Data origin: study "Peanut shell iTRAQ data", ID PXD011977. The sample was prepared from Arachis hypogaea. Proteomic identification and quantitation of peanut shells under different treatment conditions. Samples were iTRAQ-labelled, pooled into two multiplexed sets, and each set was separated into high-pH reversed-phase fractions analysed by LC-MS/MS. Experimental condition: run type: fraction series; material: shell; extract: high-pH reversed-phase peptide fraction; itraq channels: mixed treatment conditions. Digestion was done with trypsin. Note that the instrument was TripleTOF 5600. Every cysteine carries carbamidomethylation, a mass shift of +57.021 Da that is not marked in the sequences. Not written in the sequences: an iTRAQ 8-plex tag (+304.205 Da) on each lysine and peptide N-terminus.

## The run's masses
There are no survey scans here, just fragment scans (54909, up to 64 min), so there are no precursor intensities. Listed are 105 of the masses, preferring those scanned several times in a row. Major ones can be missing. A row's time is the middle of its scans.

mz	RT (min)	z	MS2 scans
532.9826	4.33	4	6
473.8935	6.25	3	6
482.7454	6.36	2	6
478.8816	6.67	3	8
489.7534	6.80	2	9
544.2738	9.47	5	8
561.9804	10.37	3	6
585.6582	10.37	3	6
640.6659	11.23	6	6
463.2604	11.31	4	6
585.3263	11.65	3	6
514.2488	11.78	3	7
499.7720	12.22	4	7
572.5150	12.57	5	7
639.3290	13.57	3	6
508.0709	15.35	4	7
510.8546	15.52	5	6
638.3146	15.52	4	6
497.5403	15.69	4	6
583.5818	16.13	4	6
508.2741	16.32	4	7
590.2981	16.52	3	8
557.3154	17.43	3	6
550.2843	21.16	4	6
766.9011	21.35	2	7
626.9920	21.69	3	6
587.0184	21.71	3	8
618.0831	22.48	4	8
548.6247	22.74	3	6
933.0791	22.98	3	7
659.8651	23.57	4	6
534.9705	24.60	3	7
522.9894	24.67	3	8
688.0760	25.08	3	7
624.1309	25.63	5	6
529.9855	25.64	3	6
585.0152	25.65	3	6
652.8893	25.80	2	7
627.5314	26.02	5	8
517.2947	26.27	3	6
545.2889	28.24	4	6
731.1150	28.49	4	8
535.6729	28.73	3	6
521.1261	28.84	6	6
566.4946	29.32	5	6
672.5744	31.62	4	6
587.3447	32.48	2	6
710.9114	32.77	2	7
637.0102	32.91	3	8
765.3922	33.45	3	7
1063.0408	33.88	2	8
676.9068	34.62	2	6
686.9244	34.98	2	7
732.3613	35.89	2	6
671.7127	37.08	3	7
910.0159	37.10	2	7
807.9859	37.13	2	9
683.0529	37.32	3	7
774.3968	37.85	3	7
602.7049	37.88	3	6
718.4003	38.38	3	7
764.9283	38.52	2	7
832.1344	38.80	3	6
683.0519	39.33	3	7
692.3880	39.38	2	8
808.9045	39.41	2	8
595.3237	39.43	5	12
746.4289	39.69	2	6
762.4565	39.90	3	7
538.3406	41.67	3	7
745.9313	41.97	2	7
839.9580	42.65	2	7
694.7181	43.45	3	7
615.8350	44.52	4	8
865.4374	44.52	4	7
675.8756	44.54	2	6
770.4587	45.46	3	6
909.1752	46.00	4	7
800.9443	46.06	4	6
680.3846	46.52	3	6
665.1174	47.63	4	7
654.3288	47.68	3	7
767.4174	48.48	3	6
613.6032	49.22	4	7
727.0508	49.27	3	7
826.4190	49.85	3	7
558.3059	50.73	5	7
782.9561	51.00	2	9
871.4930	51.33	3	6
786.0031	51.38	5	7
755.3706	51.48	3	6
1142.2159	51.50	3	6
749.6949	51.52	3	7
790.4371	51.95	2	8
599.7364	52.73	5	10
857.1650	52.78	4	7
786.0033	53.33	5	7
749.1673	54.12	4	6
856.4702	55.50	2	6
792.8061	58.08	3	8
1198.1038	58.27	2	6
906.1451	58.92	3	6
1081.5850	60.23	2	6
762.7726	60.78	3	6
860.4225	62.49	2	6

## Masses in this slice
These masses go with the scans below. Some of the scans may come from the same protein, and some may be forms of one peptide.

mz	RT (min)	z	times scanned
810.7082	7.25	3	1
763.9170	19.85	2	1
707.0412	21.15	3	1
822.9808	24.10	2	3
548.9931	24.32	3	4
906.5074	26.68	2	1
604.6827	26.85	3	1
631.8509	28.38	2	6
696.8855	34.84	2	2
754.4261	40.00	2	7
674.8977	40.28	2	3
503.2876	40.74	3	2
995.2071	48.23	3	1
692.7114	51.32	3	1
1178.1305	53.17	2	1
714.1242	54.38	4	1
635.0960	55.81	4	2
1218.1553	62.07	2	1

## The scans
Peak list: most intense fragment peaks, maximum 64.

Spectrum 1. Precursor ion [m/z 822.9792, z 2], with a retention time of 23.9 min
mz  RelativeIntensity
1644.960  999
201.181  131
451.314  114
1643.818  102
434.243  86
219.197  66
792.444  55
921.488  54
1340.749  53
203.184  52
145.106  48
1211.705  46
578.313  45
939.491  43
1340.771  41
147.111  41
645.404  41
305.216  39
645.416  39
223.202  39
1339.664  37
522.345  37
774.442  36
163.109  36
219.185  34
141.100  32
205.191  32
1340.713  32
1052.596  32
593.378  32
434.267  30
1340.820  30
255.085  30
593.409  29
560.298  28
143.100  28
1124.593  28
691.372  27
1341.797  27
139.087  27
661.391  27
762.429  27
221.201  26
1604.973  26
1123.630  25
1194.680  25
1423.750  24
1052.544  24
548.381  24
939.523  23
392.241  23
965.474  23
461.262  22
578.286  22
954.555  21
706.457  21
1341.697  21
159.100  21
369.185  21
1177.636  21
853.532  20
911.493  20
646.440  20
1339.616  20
Best hit: EGSLTFLAAK (confidence 90%)
Fragment matches: [(305.216, "cleaved tag"), (451.314, "y1"), (560.298, "b3-H2O"), (578.313, "b3"), (774.442, "b5-H2O"), (792.444, "b5"), (853.532, "y5"), (921.488, "b6-H2O"), (939.523, "b6"), (1052.596, "b7"), (1123.630, "b8"), (1194.680, "b9")]

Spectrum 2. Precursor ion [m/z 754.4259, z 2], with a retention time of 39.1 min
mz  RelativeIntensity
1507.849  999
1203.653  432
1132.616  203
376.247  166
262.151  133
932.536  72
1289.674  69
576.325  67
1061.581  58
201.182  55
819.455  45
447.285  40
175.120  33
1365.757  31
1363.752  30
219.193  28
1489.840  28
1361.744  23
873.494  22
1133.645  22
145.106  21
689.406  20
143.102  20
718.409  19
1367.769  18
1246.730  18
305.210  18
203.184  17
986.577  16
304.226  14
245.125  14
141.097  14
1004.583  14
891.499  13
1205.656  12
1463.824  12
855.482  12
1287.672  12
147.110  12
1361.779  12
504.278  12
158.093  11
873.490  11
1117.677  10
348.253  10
Best hit: AAELTTLLESR (confidence 99%)
Fragment matches: [(158.093, "y1-NH3"), (175.120, "y1"), (245.125, "y2-NH3"), (262.151, "y2"), (305.210, "cleaved tag"), (348.253, "a1"), (376.247, "b1"), (447.285, "b2"), (504.278, "y4"), (576.325, "b3"), (689.406, "b4"), (718.409, "y6"), (819.455, "y7"), (873.494, "b6-H2O"), (891.499, "b6"), (932.536, "y8"), (986.577, "b7-H2O"), (1004.583, "b7"), (1061.581, "y9"), (1117.677, "b8"), (1132.616, "y10"), (1246.730, "b9"), (1507.849, "prec")]

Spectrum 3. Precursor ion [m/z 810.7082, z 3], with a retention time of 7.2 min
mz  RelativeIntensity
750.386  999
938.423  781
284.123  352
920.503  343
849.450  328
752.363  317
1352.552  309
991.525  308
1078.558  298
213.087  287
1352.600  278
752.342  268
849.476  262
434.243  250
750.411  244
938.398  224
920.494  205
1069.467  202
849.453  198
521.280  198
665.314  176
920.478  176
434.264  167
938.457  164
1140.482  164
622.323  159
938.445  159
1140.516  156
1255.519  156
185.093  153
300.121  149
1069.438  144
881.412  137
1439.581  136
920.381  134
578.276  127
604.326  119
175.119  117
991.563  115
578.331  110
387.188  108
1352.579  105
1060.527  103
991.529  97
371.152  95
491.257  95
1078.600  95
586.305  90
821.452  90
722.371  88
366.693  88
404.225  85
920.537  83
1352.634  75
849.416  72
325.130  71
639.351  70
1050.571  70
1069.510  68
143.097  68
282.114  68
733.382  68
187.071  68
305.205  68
Best hit: ESTQVAASPDAMGESSSSGTAR (confidence 99%)
Fragment matches: [(175.119, "y1"), (185.093, "internal SP"), (187.071, "internal DA"), (213.087, "internal PD"), (284.123, "internal PDA"), (371.152, "internal ASPD"), (404.225, "y4"), (491.257, "y5"), (521.280, "b2"), (604.326, "b3-H2O"), (622.323, "b3"), (665.314, "y7"), (750.386, "b4"), (752.363, "y8"), (849.453, "b5"), (881.412, "y9"), (920.503, "b6"), (938.423, "y10"), (991.529, "b7"), (1050.571, "a8"), (1069.467, "y11"), (1078.558, "b8"), (1140.482, "y12"), (1255.519, "y13"), (1352.579, "y14"), (1439.581, "y15")]

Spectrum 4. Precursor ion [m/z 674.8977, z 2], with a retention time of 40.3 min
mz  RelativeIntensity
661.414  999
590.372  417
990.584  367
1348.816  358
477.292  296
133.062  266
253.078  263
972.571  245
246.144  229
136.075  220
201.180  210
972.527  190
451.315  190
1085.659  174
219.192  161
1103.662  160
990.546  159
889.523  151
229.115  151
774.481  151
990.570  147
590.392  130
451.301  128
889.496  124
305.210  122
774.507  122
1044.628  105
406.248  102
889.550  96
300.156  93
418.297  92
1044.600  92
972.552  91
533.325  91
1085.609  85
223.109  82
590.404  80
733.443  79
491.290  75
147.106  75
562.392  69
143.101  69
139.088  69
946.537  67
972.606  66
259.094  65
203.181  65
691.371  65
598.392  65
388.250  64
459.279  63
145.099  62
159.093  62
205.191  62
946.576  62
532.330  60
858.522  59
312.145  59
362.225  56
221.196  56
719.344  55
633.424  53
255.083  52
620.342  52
Best hit: TAIAIDTILN (confidence 99%)
Fragment matches: [(133.062, "y1"), (229.115, "y2-NH3"), (246.144, "y2"), (300.156, "internal AID"), (305.210, "cleaved tag"), (459.279, "b2-H2O"), (477.292, "b2"), (562.392, "a3"), (590.372, "b3"), (633.424, "a4"), (661.414, "b4"), (774.507, "b5"), (889.523, "b6"), (972.571, "b7-H2O"), (990.584, "b7"), (1085.659, "b8-H2O"), (1103.662, "b8")]

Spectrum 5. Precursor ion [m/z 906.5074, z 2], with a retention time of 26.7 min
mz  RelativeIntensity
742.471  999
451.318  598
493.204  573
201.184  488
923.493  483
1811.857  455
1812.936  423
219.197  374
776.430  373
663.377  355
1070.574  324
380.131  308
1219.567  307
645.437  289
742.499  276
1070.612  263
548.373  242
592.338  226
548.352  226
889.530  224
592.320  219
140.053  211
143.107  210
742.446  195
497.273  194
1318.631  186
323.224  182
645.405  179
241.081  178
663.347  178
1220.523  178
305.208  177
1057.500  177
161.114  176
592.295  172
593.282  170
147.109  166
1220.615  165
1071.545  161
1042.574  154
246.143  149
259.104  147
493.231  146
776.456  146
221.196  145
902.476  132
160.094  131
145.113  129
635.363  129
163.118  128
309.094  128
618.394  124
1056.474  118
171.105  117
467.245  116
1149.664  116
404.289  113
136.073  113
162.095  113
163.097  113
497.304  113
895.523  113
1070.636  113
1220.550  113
Best hit: TADAIFFPPPK (confidence 90%)
Fragment matches: [(305.208, "cleaved tag"), (451.318, "y1"), (548.373, "y2"), (592.320, "b3"), (635.363, "a4"), (663.347, "b4"), (742.471, "y4"), (776.456, "b5"), (889.530, "y5"), (923.493, "b6"), (1042.574, "a7"), (1070.574, "b7")]

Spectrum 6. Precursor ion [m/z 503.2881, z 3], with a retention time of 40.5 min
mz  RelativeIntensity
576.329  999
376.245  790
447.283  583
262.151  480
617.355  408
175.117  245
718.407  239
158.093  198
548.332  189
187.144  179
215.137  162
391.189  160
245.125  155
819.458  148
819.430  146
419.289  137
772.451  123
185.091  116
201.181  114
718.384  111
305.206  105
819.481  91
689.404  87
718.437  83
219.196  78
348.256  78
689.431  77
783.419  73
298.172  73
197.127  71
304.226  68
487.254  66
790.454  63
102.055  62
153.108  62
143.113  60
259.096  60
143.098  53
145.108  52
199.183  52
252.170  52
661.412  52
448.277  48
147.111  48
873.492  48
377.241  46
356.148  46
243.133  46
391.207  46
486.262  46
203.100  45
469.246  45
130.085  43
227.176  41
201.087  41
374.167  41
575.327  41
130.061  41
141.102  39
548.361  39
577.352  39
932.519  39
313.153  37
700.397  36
The same neutral mass as scan 2, in a different charge state. Shared peaks include scan 2's b2, b3, b4, y1, y2, y6, y7 and y8.
Best hit: AAELTTLLESR (confidence 99%)
Fragment matches: [(102.055, "E immonium"), (158.093, "y1-NH3"), (175.117, "y1"), (185.091, "internal TT-H2O"), (187.144, "internal LT-CO"), (197.127, "internal LT-H2O"), (203.100, "internal TT"), (215.137, "internal LT"), (227.176, "internal LL"), (243.133, "internal EL"), (245.125, "y2-NH3"), (262.151, "y2"), (348.256, "a1"), (374.167, "y3-NH3"), (376.245, "b1"), (391.189, "y3"), (419.289, "a2"), (447.283, "b2"), (486.262, "y4-H2O"), (487.254, "y4-NH3"), (548.332, "a3"), (576.329, "b3"), (617.355, "y5"), (661.412, "a4"), (689.404, "b4"), (700.397, "y6-H2O"), (718.407, "y6"), (772.451, "b5-H2O"), (790.454, "b5"), (819.458, "y7"), (873.492, "b6-H2O"), (932.519, "y8")]

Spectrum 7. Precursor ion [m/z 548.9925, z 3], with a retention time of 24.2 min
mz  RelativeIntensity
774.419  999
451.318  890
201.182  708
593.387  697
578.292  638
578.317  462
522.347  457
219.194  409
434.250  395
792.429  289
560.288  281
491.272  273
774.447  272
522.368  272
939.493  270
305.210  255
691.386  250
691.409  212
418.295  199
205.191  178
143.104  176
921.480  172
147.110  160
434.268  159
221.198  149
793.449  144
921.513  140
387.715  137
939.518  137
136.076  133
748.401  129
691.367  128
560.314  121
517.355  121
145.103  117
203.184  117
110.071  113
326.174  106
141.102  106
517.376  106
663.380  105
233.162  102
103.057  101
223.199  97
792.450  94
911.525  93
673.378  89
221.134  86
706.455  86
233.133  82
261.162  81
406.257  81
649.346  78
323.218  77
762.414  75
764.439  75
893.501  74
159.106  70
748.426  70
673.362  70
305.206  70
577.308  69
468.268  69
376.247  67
The same neutral mass as scan 1, in a different charge state and at about the same time. Recurring here: that scan's b3, b5, b6 and y1.
Best hit: EGSLTFLAAK (confidence 99%)
Fragment matches: [(305.210, "cleaved tag"), (406.257, "a1"), (434.250, "b1"), (451.318, "y1"), (491.272, "b2"), (522.347, "y2"), (560.288, "b3-H2O"), (578.317, "b3"), (593.387, "y3"), (673.378, "b4-H2O"), (691.386, "b4"), (764.439, "a5"), (774.419, "b5-H2O"), (792.450, "b5"), (921.513, "b6-H2O"), (939.518, "b6")]

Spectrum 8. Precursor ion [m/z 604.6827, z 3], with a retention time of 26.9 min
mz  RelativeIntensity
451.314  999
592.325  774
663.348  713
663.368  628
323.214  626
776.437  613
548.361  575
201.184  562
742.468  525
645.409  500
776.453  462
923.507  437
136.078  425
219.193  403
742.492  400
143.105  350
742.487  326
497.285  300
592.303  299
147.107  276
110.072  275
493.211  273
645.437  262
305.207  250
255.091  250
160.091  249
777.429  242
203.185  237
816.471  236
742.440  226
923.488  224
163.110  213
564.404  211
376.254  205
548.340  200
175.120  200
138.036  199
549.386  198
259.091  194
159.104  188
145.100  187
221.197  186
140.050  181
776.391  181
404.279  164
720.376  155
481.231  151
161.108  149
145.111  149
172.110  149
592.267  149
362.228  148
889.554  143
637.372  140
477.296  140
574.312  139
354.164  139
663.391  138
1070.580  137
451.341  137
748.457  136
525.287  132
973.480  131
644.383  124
The same neutral mass as scan 5, at another charge and at about the same time. Recurring here: scan 5's b3, b5, b6, b7, y1, y2 and y4.
Best hit: TADAIFFPPPK (confidence 98%)
Fragment matches: [(323.214, "y3^2"), (451.314, "y1"), (477.296, "b2"), (548.361, "y2"), (574.312, "b3-H2O"), (592.325, "b3"), (645.437, "y3"), (663.368, "b4"), (742.468, "y4"), (776.453, "b5"), (889.554, "y5"), (923.507, "b6"), (1070.580, "b7")]

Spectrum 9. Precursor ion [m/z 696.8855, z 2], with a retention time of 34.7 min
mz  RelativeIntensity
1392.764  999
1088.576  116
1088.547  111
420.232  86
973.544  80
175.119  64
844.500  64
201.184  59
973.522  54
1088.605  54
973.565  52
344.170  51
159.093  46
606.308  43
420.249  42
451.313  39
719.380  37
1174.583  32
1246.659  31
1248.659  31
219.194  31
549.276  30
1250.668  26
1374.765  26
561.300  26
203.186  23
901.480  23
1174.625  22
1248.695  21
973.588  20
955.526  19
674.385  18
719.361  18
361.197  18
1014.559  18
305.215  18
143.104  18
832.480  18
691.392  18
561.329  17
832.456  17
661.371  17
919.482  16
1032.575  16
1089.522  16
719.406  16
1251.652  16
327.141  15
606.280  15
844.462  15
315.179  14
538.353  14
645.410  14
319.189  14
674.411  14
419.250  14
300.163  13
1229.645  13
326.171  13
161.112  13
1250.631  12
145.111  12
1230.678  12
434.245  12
Best hit: DEGIISLWR (confidence 99%)
Fragment matches: [(159.093, "W immonium"), (175.119, "y1"), (344.170, "y2-NH3"), (361.197, "y2"), (420.232, "b1"), (549.276, "b2"), (606.308, "b3"), (674.411, "y5"), (691.392, "a4"), (719.380, "b4"), (832.480, "b5"), (844.500, "y7"), (901.480, "b6-H2O"), (955.526, "y8-H2O"), (973.544, "y8"), (1014.559, "b7-H2O"), (1032.575, "b7")]

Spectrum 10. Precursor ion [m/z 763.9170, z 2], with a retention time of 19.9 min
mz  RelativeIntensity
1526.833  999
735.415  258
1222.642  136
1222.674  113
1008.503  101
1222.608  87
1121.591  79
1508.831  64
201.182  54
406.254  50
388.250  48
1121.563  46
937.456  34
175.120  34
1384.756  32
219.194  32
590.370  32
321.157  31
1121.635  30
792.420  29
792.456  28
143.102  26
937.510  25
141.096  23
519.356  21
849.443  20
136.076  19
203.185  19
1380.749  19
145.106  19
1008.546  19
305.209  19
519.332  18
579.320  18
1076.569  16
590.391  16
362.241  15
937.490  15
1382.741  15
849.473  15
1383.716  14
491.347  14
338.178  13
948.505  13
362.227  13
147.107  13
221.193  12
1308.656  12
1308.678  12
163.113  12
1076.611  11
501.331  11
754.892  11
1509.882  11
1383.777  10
Best hit: TLASDGVAGLYR (confidence 99%)
Fragment matches: [(136.076, "Y immonium"), (175.120, "y1"), (321.157, "y2-NH3"), (338.178, "y2"), (406.254, "b1"), (491.347, "a2"), (501.331, "b2-H2O"), (579.320, "y5"), (590.391, "b3"), (735.415, "y7"), (792.456, "b5"), (849.473, "b6"), (937.490, "y9"), (1008.503, "y10"), (1076.569, "b9"), (1121.591, "y11")]

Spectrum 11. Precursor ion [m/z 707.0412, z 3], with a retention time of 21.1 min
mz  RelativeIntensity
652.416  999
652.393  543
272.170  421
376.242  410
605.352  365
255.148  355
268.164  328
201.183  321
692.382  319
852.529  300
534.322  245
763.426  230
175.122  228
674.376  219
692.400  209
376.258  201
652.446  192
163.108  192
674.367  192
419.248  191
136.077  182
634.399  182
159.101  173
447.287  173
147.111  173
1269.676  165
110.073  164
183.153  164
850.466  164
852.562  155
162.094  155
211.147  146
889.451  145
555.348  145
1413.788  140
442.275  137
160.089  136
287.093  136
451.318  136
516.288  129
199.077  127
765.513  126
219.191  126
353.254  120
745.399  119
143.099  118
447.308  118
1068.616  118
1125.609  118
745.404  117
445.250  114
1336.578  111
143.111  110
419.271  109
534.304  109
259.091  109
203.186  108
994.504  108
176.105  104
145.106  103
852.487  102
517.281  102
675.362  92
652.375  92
Best hit: AASASASGSGSESLPLGLPR (confidence 99%)
Fragment matches: [(175.122, "y1"), (255.148, "y2-NH3"), (268.164, "internal PLG"), (272.170, "y2"), (442.275, "y4"), (447.287, "b2"), (534.322, "b3"), (605.352, "b4"), (652.416, "y6"), (674.376, "b5-H2O"), (692.382, "b5"), (745.404, "b6-H2O"), (763.426, "b6"), (850.466, "b7"), (852.529, "y8"), (889.451, "b8-H2O"), (994.504, "b9"), (1068.616, "y10"), (1125.609, "y11"), (1269.676, "y13")]

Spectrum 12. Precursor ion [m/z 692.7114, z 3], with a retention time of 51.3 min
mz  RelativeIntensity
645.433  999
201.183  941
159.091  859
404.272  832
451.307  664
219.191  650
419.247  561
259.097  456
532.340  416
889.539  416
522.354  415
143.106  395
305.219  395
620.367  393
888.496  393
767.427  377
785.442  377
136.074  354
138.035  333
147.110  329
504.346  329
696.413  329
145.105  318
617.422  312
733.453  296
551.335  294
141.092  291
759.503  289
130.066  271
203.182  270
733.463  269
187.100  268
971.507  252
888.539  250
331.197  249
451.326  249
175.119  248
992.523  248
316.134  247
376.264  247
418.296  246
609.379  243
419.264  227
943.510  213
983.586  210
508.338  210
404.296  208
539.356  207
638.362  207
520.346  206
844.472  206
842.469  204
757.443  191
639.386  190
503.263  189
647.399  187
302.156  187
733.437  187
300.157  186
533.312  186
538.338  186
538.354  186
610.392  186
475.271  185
Best hit: VFSFWLSGDPNAK (confidence 90%)
Fragment matches: [(159.091, "W immonium"), (451.326, "y1"), (504.346, "y2-H2O"), (522.354, "y2"), (610.392, "a3"), (620.367, "b3-H2O"), (733.453, "y4"), (767.427, "b4-H2O"), (785.442, "b4"), (992.523, "y7")]

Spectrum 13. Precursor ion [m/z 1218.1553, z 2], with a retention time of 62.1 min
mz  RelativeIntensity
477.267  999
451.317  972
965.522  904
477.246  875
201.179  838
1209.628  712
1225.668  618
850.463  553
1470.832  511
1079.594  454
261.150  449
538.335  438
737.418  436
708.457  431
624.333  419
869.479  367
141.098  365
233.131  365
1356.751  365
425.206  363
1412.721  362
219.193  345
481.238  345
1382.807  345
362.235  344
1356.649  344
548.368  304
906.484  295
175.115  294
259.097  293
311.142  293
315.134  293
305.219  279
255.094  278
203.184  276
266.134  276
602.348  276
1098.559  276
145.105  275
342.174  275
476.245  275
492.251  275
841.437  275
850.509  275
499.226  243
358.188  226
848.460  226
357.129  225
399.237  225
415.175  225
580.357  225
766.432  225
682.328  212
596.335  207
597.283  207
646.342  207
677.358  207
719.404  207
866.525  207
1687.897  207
Best hit: GN[Deamidated]FLIDFLMGGVSAAVSK (confidence 99%)
Fragment matches: [(362.235, "b1"), (451.317, "y1"), (477.267, "b2"), (596.335, "a3"), (624.333, "b3"), (708.457, "y4"), (719.404, "b4-H2O"), (737.418, "b4"), (850.509, "b5"), (866.525, "y6"), (965.522, "b6"), (1225.668, "b8"), (1470.832, "y12")]

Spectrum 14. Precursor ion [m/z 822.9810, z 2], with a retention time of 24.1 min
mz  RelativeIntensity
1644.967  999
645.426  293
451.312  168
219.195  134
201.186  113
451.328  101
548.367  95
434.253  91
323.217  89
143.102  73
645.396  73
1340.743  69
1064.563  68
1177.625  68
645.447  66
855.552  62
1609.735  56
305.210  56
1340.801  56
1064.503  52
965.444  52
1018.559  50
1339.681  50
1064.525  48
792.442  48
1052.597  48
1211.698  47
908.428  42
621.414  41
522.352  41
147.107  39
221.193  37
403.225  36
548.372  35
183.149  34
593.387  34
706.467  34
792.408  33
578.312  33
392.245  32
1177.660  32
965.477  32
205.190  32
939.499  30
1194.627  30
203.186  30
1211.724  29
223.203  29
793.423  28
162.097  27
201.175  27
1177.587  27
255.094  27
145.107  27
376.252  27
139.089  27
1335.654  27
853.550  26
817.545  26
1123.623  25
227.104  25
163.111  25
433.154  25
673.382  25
The same precursor as scan 1 and at about the same time. Recurring here: scan 1's b3, b5, b7, b8, y1 and y5.
Best hit: EGSLTFLAAK (confidence 90%)
Fragment matches: [(305.210, "cleaved tag"), (434.253, "b1"), (451.312, "y1"), (522.352, "y2"), (578.312, "b3"), (593.387, "y3"), (673.382, "b4-H2O"), (706.467, "y4"), (792.442, "b5"), (853.550, "y5"), (939.499, "b6"), (1052.597, "b7"), (1123.623, "b8"), (1211.724, "y9"), (1644.967, "prec")]

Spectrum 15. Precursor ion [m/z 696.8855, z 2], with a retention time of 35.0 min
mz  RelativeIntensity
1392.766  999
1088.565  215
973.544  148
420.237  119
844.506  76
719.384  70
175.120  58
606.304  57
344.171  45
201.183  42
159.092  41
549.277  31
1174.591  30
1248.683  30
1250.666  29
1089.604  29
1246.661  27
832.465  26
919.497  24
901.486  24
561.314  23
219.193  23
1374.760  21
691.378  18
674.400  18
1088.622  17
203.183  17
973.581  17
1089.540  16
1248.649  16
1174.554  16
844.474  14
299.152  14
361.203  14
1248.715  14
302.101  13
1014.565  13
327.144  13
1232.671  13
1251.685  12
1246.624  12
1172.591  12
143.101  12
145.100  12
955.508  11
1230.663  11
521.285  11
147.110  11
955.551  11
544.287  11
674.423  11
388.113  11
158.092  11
The same precursor as scan 9 and at about the same time. The peaks in common include that scan's b3, b4, b5, y1, y2, y5, y7 and y8.
Best hit: DEGIISLWR (confidence 99%)
Fragment matches: [(158.092, "y1-NH3"), (159.092, "W immonium"), (175.120, "y1"), (344.171, "y2-NH3"), (361.203, "y2"), (420.237, "b1"), (521.285, "a2"), (544.287, "y4-NH3"), (549.277, "b2"), (561.314, "y4"), (606.304, "b3"), (674.400, "y5"), (719.384, "b4"), (832.465, "b5"), (844.506, "y7"), (901.486, "b6-H2O"), (919.497, "b6"), (955.551, "y8-H2O"), (973.544, "y8"), (1014.565, "b7-H2O")]

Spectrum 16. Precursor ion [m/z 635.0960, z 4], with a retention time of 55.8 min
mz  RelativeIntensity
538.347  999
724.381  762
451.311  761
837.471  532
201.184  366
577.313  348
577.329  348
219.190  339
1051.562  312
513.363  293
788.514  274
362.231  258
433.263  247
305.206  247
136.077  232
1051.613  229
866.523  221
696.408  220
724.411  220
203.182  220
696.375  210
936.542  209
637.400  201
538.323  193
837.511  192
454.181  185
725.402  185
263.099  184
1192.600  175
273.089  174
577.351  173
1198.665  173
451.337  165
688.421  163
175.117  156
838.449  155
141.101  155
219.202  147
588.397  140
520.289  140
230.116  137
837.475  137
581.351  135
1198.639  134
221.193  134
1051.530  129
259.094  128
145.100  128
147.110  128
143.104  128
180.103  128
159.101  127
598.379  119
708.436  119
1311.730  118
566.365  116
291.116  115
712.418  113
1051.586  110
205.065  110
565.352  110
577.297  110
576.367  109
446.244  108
Best hit: GASGFLVDFLM[Oxidation]GGVSAAVSK (confidence 99%)
Fragment matches: [(362.231, "b1"), (433.263, "b2"), (451.311, "y1"), (538.347, "y2"), (577.329, "b4"), (724.381, "b5"), (837.475, "b6"), (866.523, "y6"), (936.542, "b7"), (1051.562, "b8"), (1198.639, "b9"), (1311.730, "b10")]

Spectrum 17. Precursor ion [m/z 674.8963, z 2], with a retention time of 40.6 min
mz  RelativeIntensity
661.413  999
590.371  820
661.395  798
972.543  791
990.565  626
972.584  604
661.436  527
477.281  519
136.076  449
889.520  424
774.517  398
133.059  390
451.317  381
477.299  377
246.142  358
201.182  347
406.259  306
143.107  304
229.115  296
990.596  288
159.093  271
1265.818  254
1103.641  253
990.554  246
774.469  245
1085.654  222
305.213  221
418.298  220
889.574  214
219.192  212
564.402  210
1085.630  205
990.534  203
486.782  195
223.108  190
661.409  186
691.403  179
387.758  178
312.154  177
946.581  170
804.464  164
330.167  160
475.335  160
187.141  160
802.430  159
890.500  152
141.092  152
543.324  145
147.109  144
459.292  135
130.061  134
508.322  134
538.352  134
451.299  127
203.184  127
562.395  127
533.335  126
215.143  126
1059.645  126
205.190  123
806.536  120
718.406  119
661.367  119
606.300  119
Same precursor as scan 4 and at about the same time. Shared peaks include that scan's b2, b3, b4, b6, b7, b8, y1 and y2.
Best hit: TAIAIDTILN (confidence 99%)
Fragment matches: [(133.059, "y1"), (229.115, "y2-NH3"), (246.142, "y2"), (406.259, "b1"), (459.292, "b2-H2O"), (477.299, "b2"), (562.395, "a3"), (590.371, "b3"), (661.413, "b4"), (889.520, "b6"), (972.543, "b7-H2O"), (990.565, "b7"), (1085.654, "b8-H2O"), (1103.641, "b8")]

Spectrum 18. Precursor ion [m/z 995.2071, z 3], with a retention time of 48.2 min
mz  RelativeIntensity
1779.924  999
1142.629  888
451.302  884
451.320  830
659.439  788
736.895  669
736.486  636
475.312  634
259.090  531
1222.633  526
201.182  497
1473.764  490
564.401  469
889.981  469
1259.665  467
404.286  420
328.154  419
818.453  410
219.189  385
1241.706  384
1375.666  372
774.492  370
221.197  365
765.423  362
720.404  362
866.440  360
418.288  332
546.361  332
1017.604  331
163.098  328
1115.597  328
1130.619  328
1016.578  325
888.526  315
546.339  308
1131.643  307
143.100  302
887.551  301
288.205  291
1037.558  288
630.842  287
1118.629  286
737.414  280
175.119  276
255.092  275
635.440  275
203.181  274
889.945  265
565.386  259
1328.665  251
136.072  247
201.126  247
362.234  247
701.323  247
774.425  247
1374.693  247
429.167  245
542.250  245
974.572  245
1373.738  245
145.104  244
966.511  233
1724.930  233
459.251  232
Best hit: GIALN[Deamidated]LENEN[Deamidated]VGIVVFGSDTAIK (confidence 60%) or GIALN[Deamidated]LENENVGIVVFGSDTAIK as its M+1 isotope (confidence 30%)
Fragment matches, taking the likeliest candidate: [(362.234, "b1"), (451.320, "y1"), (475.312, "b2"), (546.361, "b3"), (564.401, "y2"), (635.440, "y3"), (659.439, "b4"), (736.486, "y4"), (887.551, "b6"), (1016.578, "b7"), (1130.619, "b8"), (1142.629, "y8"), (1241.706, "y9"), (1259.665, "b9"), (1374.693, "b10"), (1473.764, "b11"), (1724.930, "b14-H2O")]

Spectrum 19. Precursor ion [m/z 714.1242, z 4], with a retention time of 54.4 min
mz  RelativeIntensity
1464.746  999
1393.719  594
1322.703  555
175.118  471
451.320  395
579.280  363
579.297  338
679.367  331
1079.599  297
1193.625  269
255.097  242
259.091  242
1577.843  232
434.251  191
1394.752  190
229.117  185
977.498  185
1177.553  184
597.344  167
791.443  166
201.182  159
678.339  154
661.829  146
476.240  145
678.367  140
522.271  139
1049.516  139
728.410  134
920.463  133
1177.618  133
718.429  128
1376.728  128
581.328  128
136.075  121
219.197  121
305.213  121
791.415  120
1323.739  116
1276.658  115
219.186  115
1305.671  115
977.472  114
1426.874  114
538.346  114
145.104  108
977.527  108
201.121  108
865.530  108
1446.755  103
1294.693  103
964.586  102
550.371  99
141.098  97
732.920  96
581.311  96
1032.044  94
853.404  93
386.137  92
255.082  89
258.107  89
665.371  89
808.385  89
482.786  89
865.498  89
Best hit: RGTVFVDNEAALVEAGELVGAFER (confidence 99%)
Fragment matches: [(175.118, "y1"), (229.117, "internal VE"), (258.107, "internal EAG"), (305.213, "cleaved tag"), (522.271, "y4"), (579.297, "y5"), (597.344, "b8^2"), (678.367, "y6"), (791.443, "y7"), (865.530, "b5"), (964.586, "b6"), (977.498, "y9"), (1032.044, "b17^2"), (1079.599, "b7"), (1193.625, "b21-NH3^2"), (1276.658, "y12"), (1305.671, "b9-NH3"), (1322.703, "b9"), (1376.728, "b10-NH3"), (1393.719, "b10"), (1446.755, "b11-H2O"), (1464.746, "b11"), (1577.843, "b12")]

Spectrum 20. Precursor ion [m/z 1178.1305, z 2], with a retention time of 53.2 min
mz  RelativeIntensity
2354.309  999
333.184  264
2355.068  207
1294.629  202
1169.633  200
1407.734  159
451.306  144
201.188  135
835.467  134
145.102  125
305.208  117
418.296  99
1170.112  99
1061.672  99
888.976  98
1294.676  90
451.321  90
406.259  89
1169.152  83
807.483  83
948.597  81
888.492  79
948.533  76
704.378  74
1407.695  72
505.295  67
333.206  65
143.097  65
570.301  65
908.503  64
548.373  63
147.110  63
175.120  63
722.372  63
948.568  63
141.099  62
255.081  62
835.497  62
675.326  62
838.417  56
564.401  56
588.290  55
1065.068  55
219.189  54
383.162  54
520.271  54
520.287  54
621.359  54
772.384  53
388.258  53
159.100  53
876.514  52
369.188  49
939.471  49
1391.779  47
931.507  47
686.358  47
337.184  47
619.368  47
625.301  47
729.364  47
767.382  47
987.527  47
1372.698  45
Best hit: TNTTILLGNIATYLNDGTR (confidence 99%)
Fragment matches: [(175.120, "y1"), (333.184, "y3"), (406.259, "b1"), (621.359, "b3"), (704.378, "y13^2"), (835.497, "b5"), (838.417, "y7"), (939.471, "y8"), (948.568, "b6"), (1061.672, "b7"), (1169.152, "prec-H2O^2"), (1169.633, "prec-NH3^2"), (1294.629, "y12"), (1407.734, "y13")]

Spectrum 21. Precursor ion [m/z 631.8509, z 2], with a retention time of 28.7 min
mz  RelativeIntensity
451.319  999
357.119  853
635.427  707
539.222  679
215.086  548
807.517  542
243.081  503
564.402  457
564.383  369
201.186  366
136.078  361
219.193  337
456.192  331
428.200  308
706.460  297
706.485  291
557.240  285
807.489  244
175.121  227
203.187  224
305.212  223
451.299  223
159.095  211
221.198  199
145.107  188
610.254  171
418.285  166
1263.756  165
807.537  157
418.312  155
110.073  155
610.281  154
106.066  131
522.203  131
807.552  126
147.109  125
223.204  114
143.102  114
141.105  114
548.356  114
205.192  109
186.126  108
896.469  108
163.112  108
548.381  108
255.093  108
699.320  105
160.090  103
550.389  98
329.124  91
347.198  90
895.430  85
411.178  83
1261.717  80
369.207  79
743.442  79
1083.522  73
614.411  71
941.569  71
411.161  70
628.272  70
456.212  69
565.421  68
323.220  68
Best hit: not identified

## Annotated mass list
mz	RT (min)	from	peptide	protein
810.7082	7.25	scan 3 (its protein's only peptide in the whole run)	ESTQVAASPDAMGESSSSGTAR	Uncharacterized protein (A0A445EUC0) (rests on one peptide)
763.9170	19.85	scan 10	TLASDGVAGLYR	ADP,ATP carrier protein (A0A445BYZ0)
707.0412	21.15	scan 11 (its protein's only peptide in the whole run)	AASASASGSGSESLPLGLPR	60S ribosomal protein L2, mitochondrial (A0A445D9Z7) (rests on one peptide)
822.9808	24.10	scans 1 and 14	EGSLTFLAAK	Aspartic proteinase (A0A444YJE1)
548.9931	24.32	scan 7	EGSLTFLAAK	Aspartic proteinase (A0A444YJE1)
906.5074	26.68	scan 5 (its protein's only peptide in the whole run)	TADAIFFPPPK	Cupin type-1 domain-containing protein (A0A444Y8A4) (rests on one peptide)
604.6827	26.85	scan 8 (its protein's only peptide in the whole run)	TADAIFFPPPK	Cupin type-1 domain-containing protein (A0A444Y8A4) (rests on one peptide)
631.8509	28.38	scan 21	unknown	-
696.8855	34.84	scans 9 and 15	DEGIISLWR	a variant or close relative of ADP,ATP carrier protein (A0A445BYZ0)
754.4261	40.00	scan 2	AAELTTLLESR	atp1
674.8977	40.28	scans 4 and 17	TAIAIDTILN	atp1
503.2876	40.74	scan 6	AAELTTLLESR	atp1
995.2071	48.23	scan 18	GIALN[Deamidated]LENEN[Deamidated]VGIVVFGSDTAIK (uncertain)	atp1
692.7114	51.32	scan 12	VFSFWLSGDPNAK	Aspartic proteinase (A0A444YJE1)
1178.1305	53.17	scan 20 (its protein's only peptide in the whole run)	TNTTILLGNIATYLNDGTR	Protein kinase domain-containing protein (A0A445BJA7) (rests on one peptide)
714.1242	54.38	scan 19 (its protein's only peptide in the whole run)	RGTVFVDNEAALVEAGELVGAFER	Ornithine cyclodeaminase (A0A444XDC2) (rests on one peptide)
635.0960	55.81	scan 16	GASGFLVDFLM[Oxidation]GGVSAAVSK	a variant or close relative of ADP,ATP carrier protein (A0A445BYZ0)
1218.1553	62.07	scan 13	GN[Deamidated]FLIDFLMGGVSAAVSK	ADP,ATP carrier protein (A0A445BYZ0)

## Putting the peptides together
- Scans 1, 7, 12 and 14: 2 peptides of Aspartic proteinase (Ahy_B06g080879, A0A444YJE1). These scans cover residues 190-199 and 233-245 of its 515 residues.
- Scans 2, 4, 6, 17 and 18: 3 peptides of ATP synthase subunit alpha (atp1, A0A8F2YUP9). These scans cover residues 7-17, 63-85 and 178-187 of its 507 residues.
- Scans 9, 10, 13, 15 and 16: 4 peptides of ADP,ATP carrier protein (Ahy_A08g040348, A0A445BYZ0) or of its close relatives.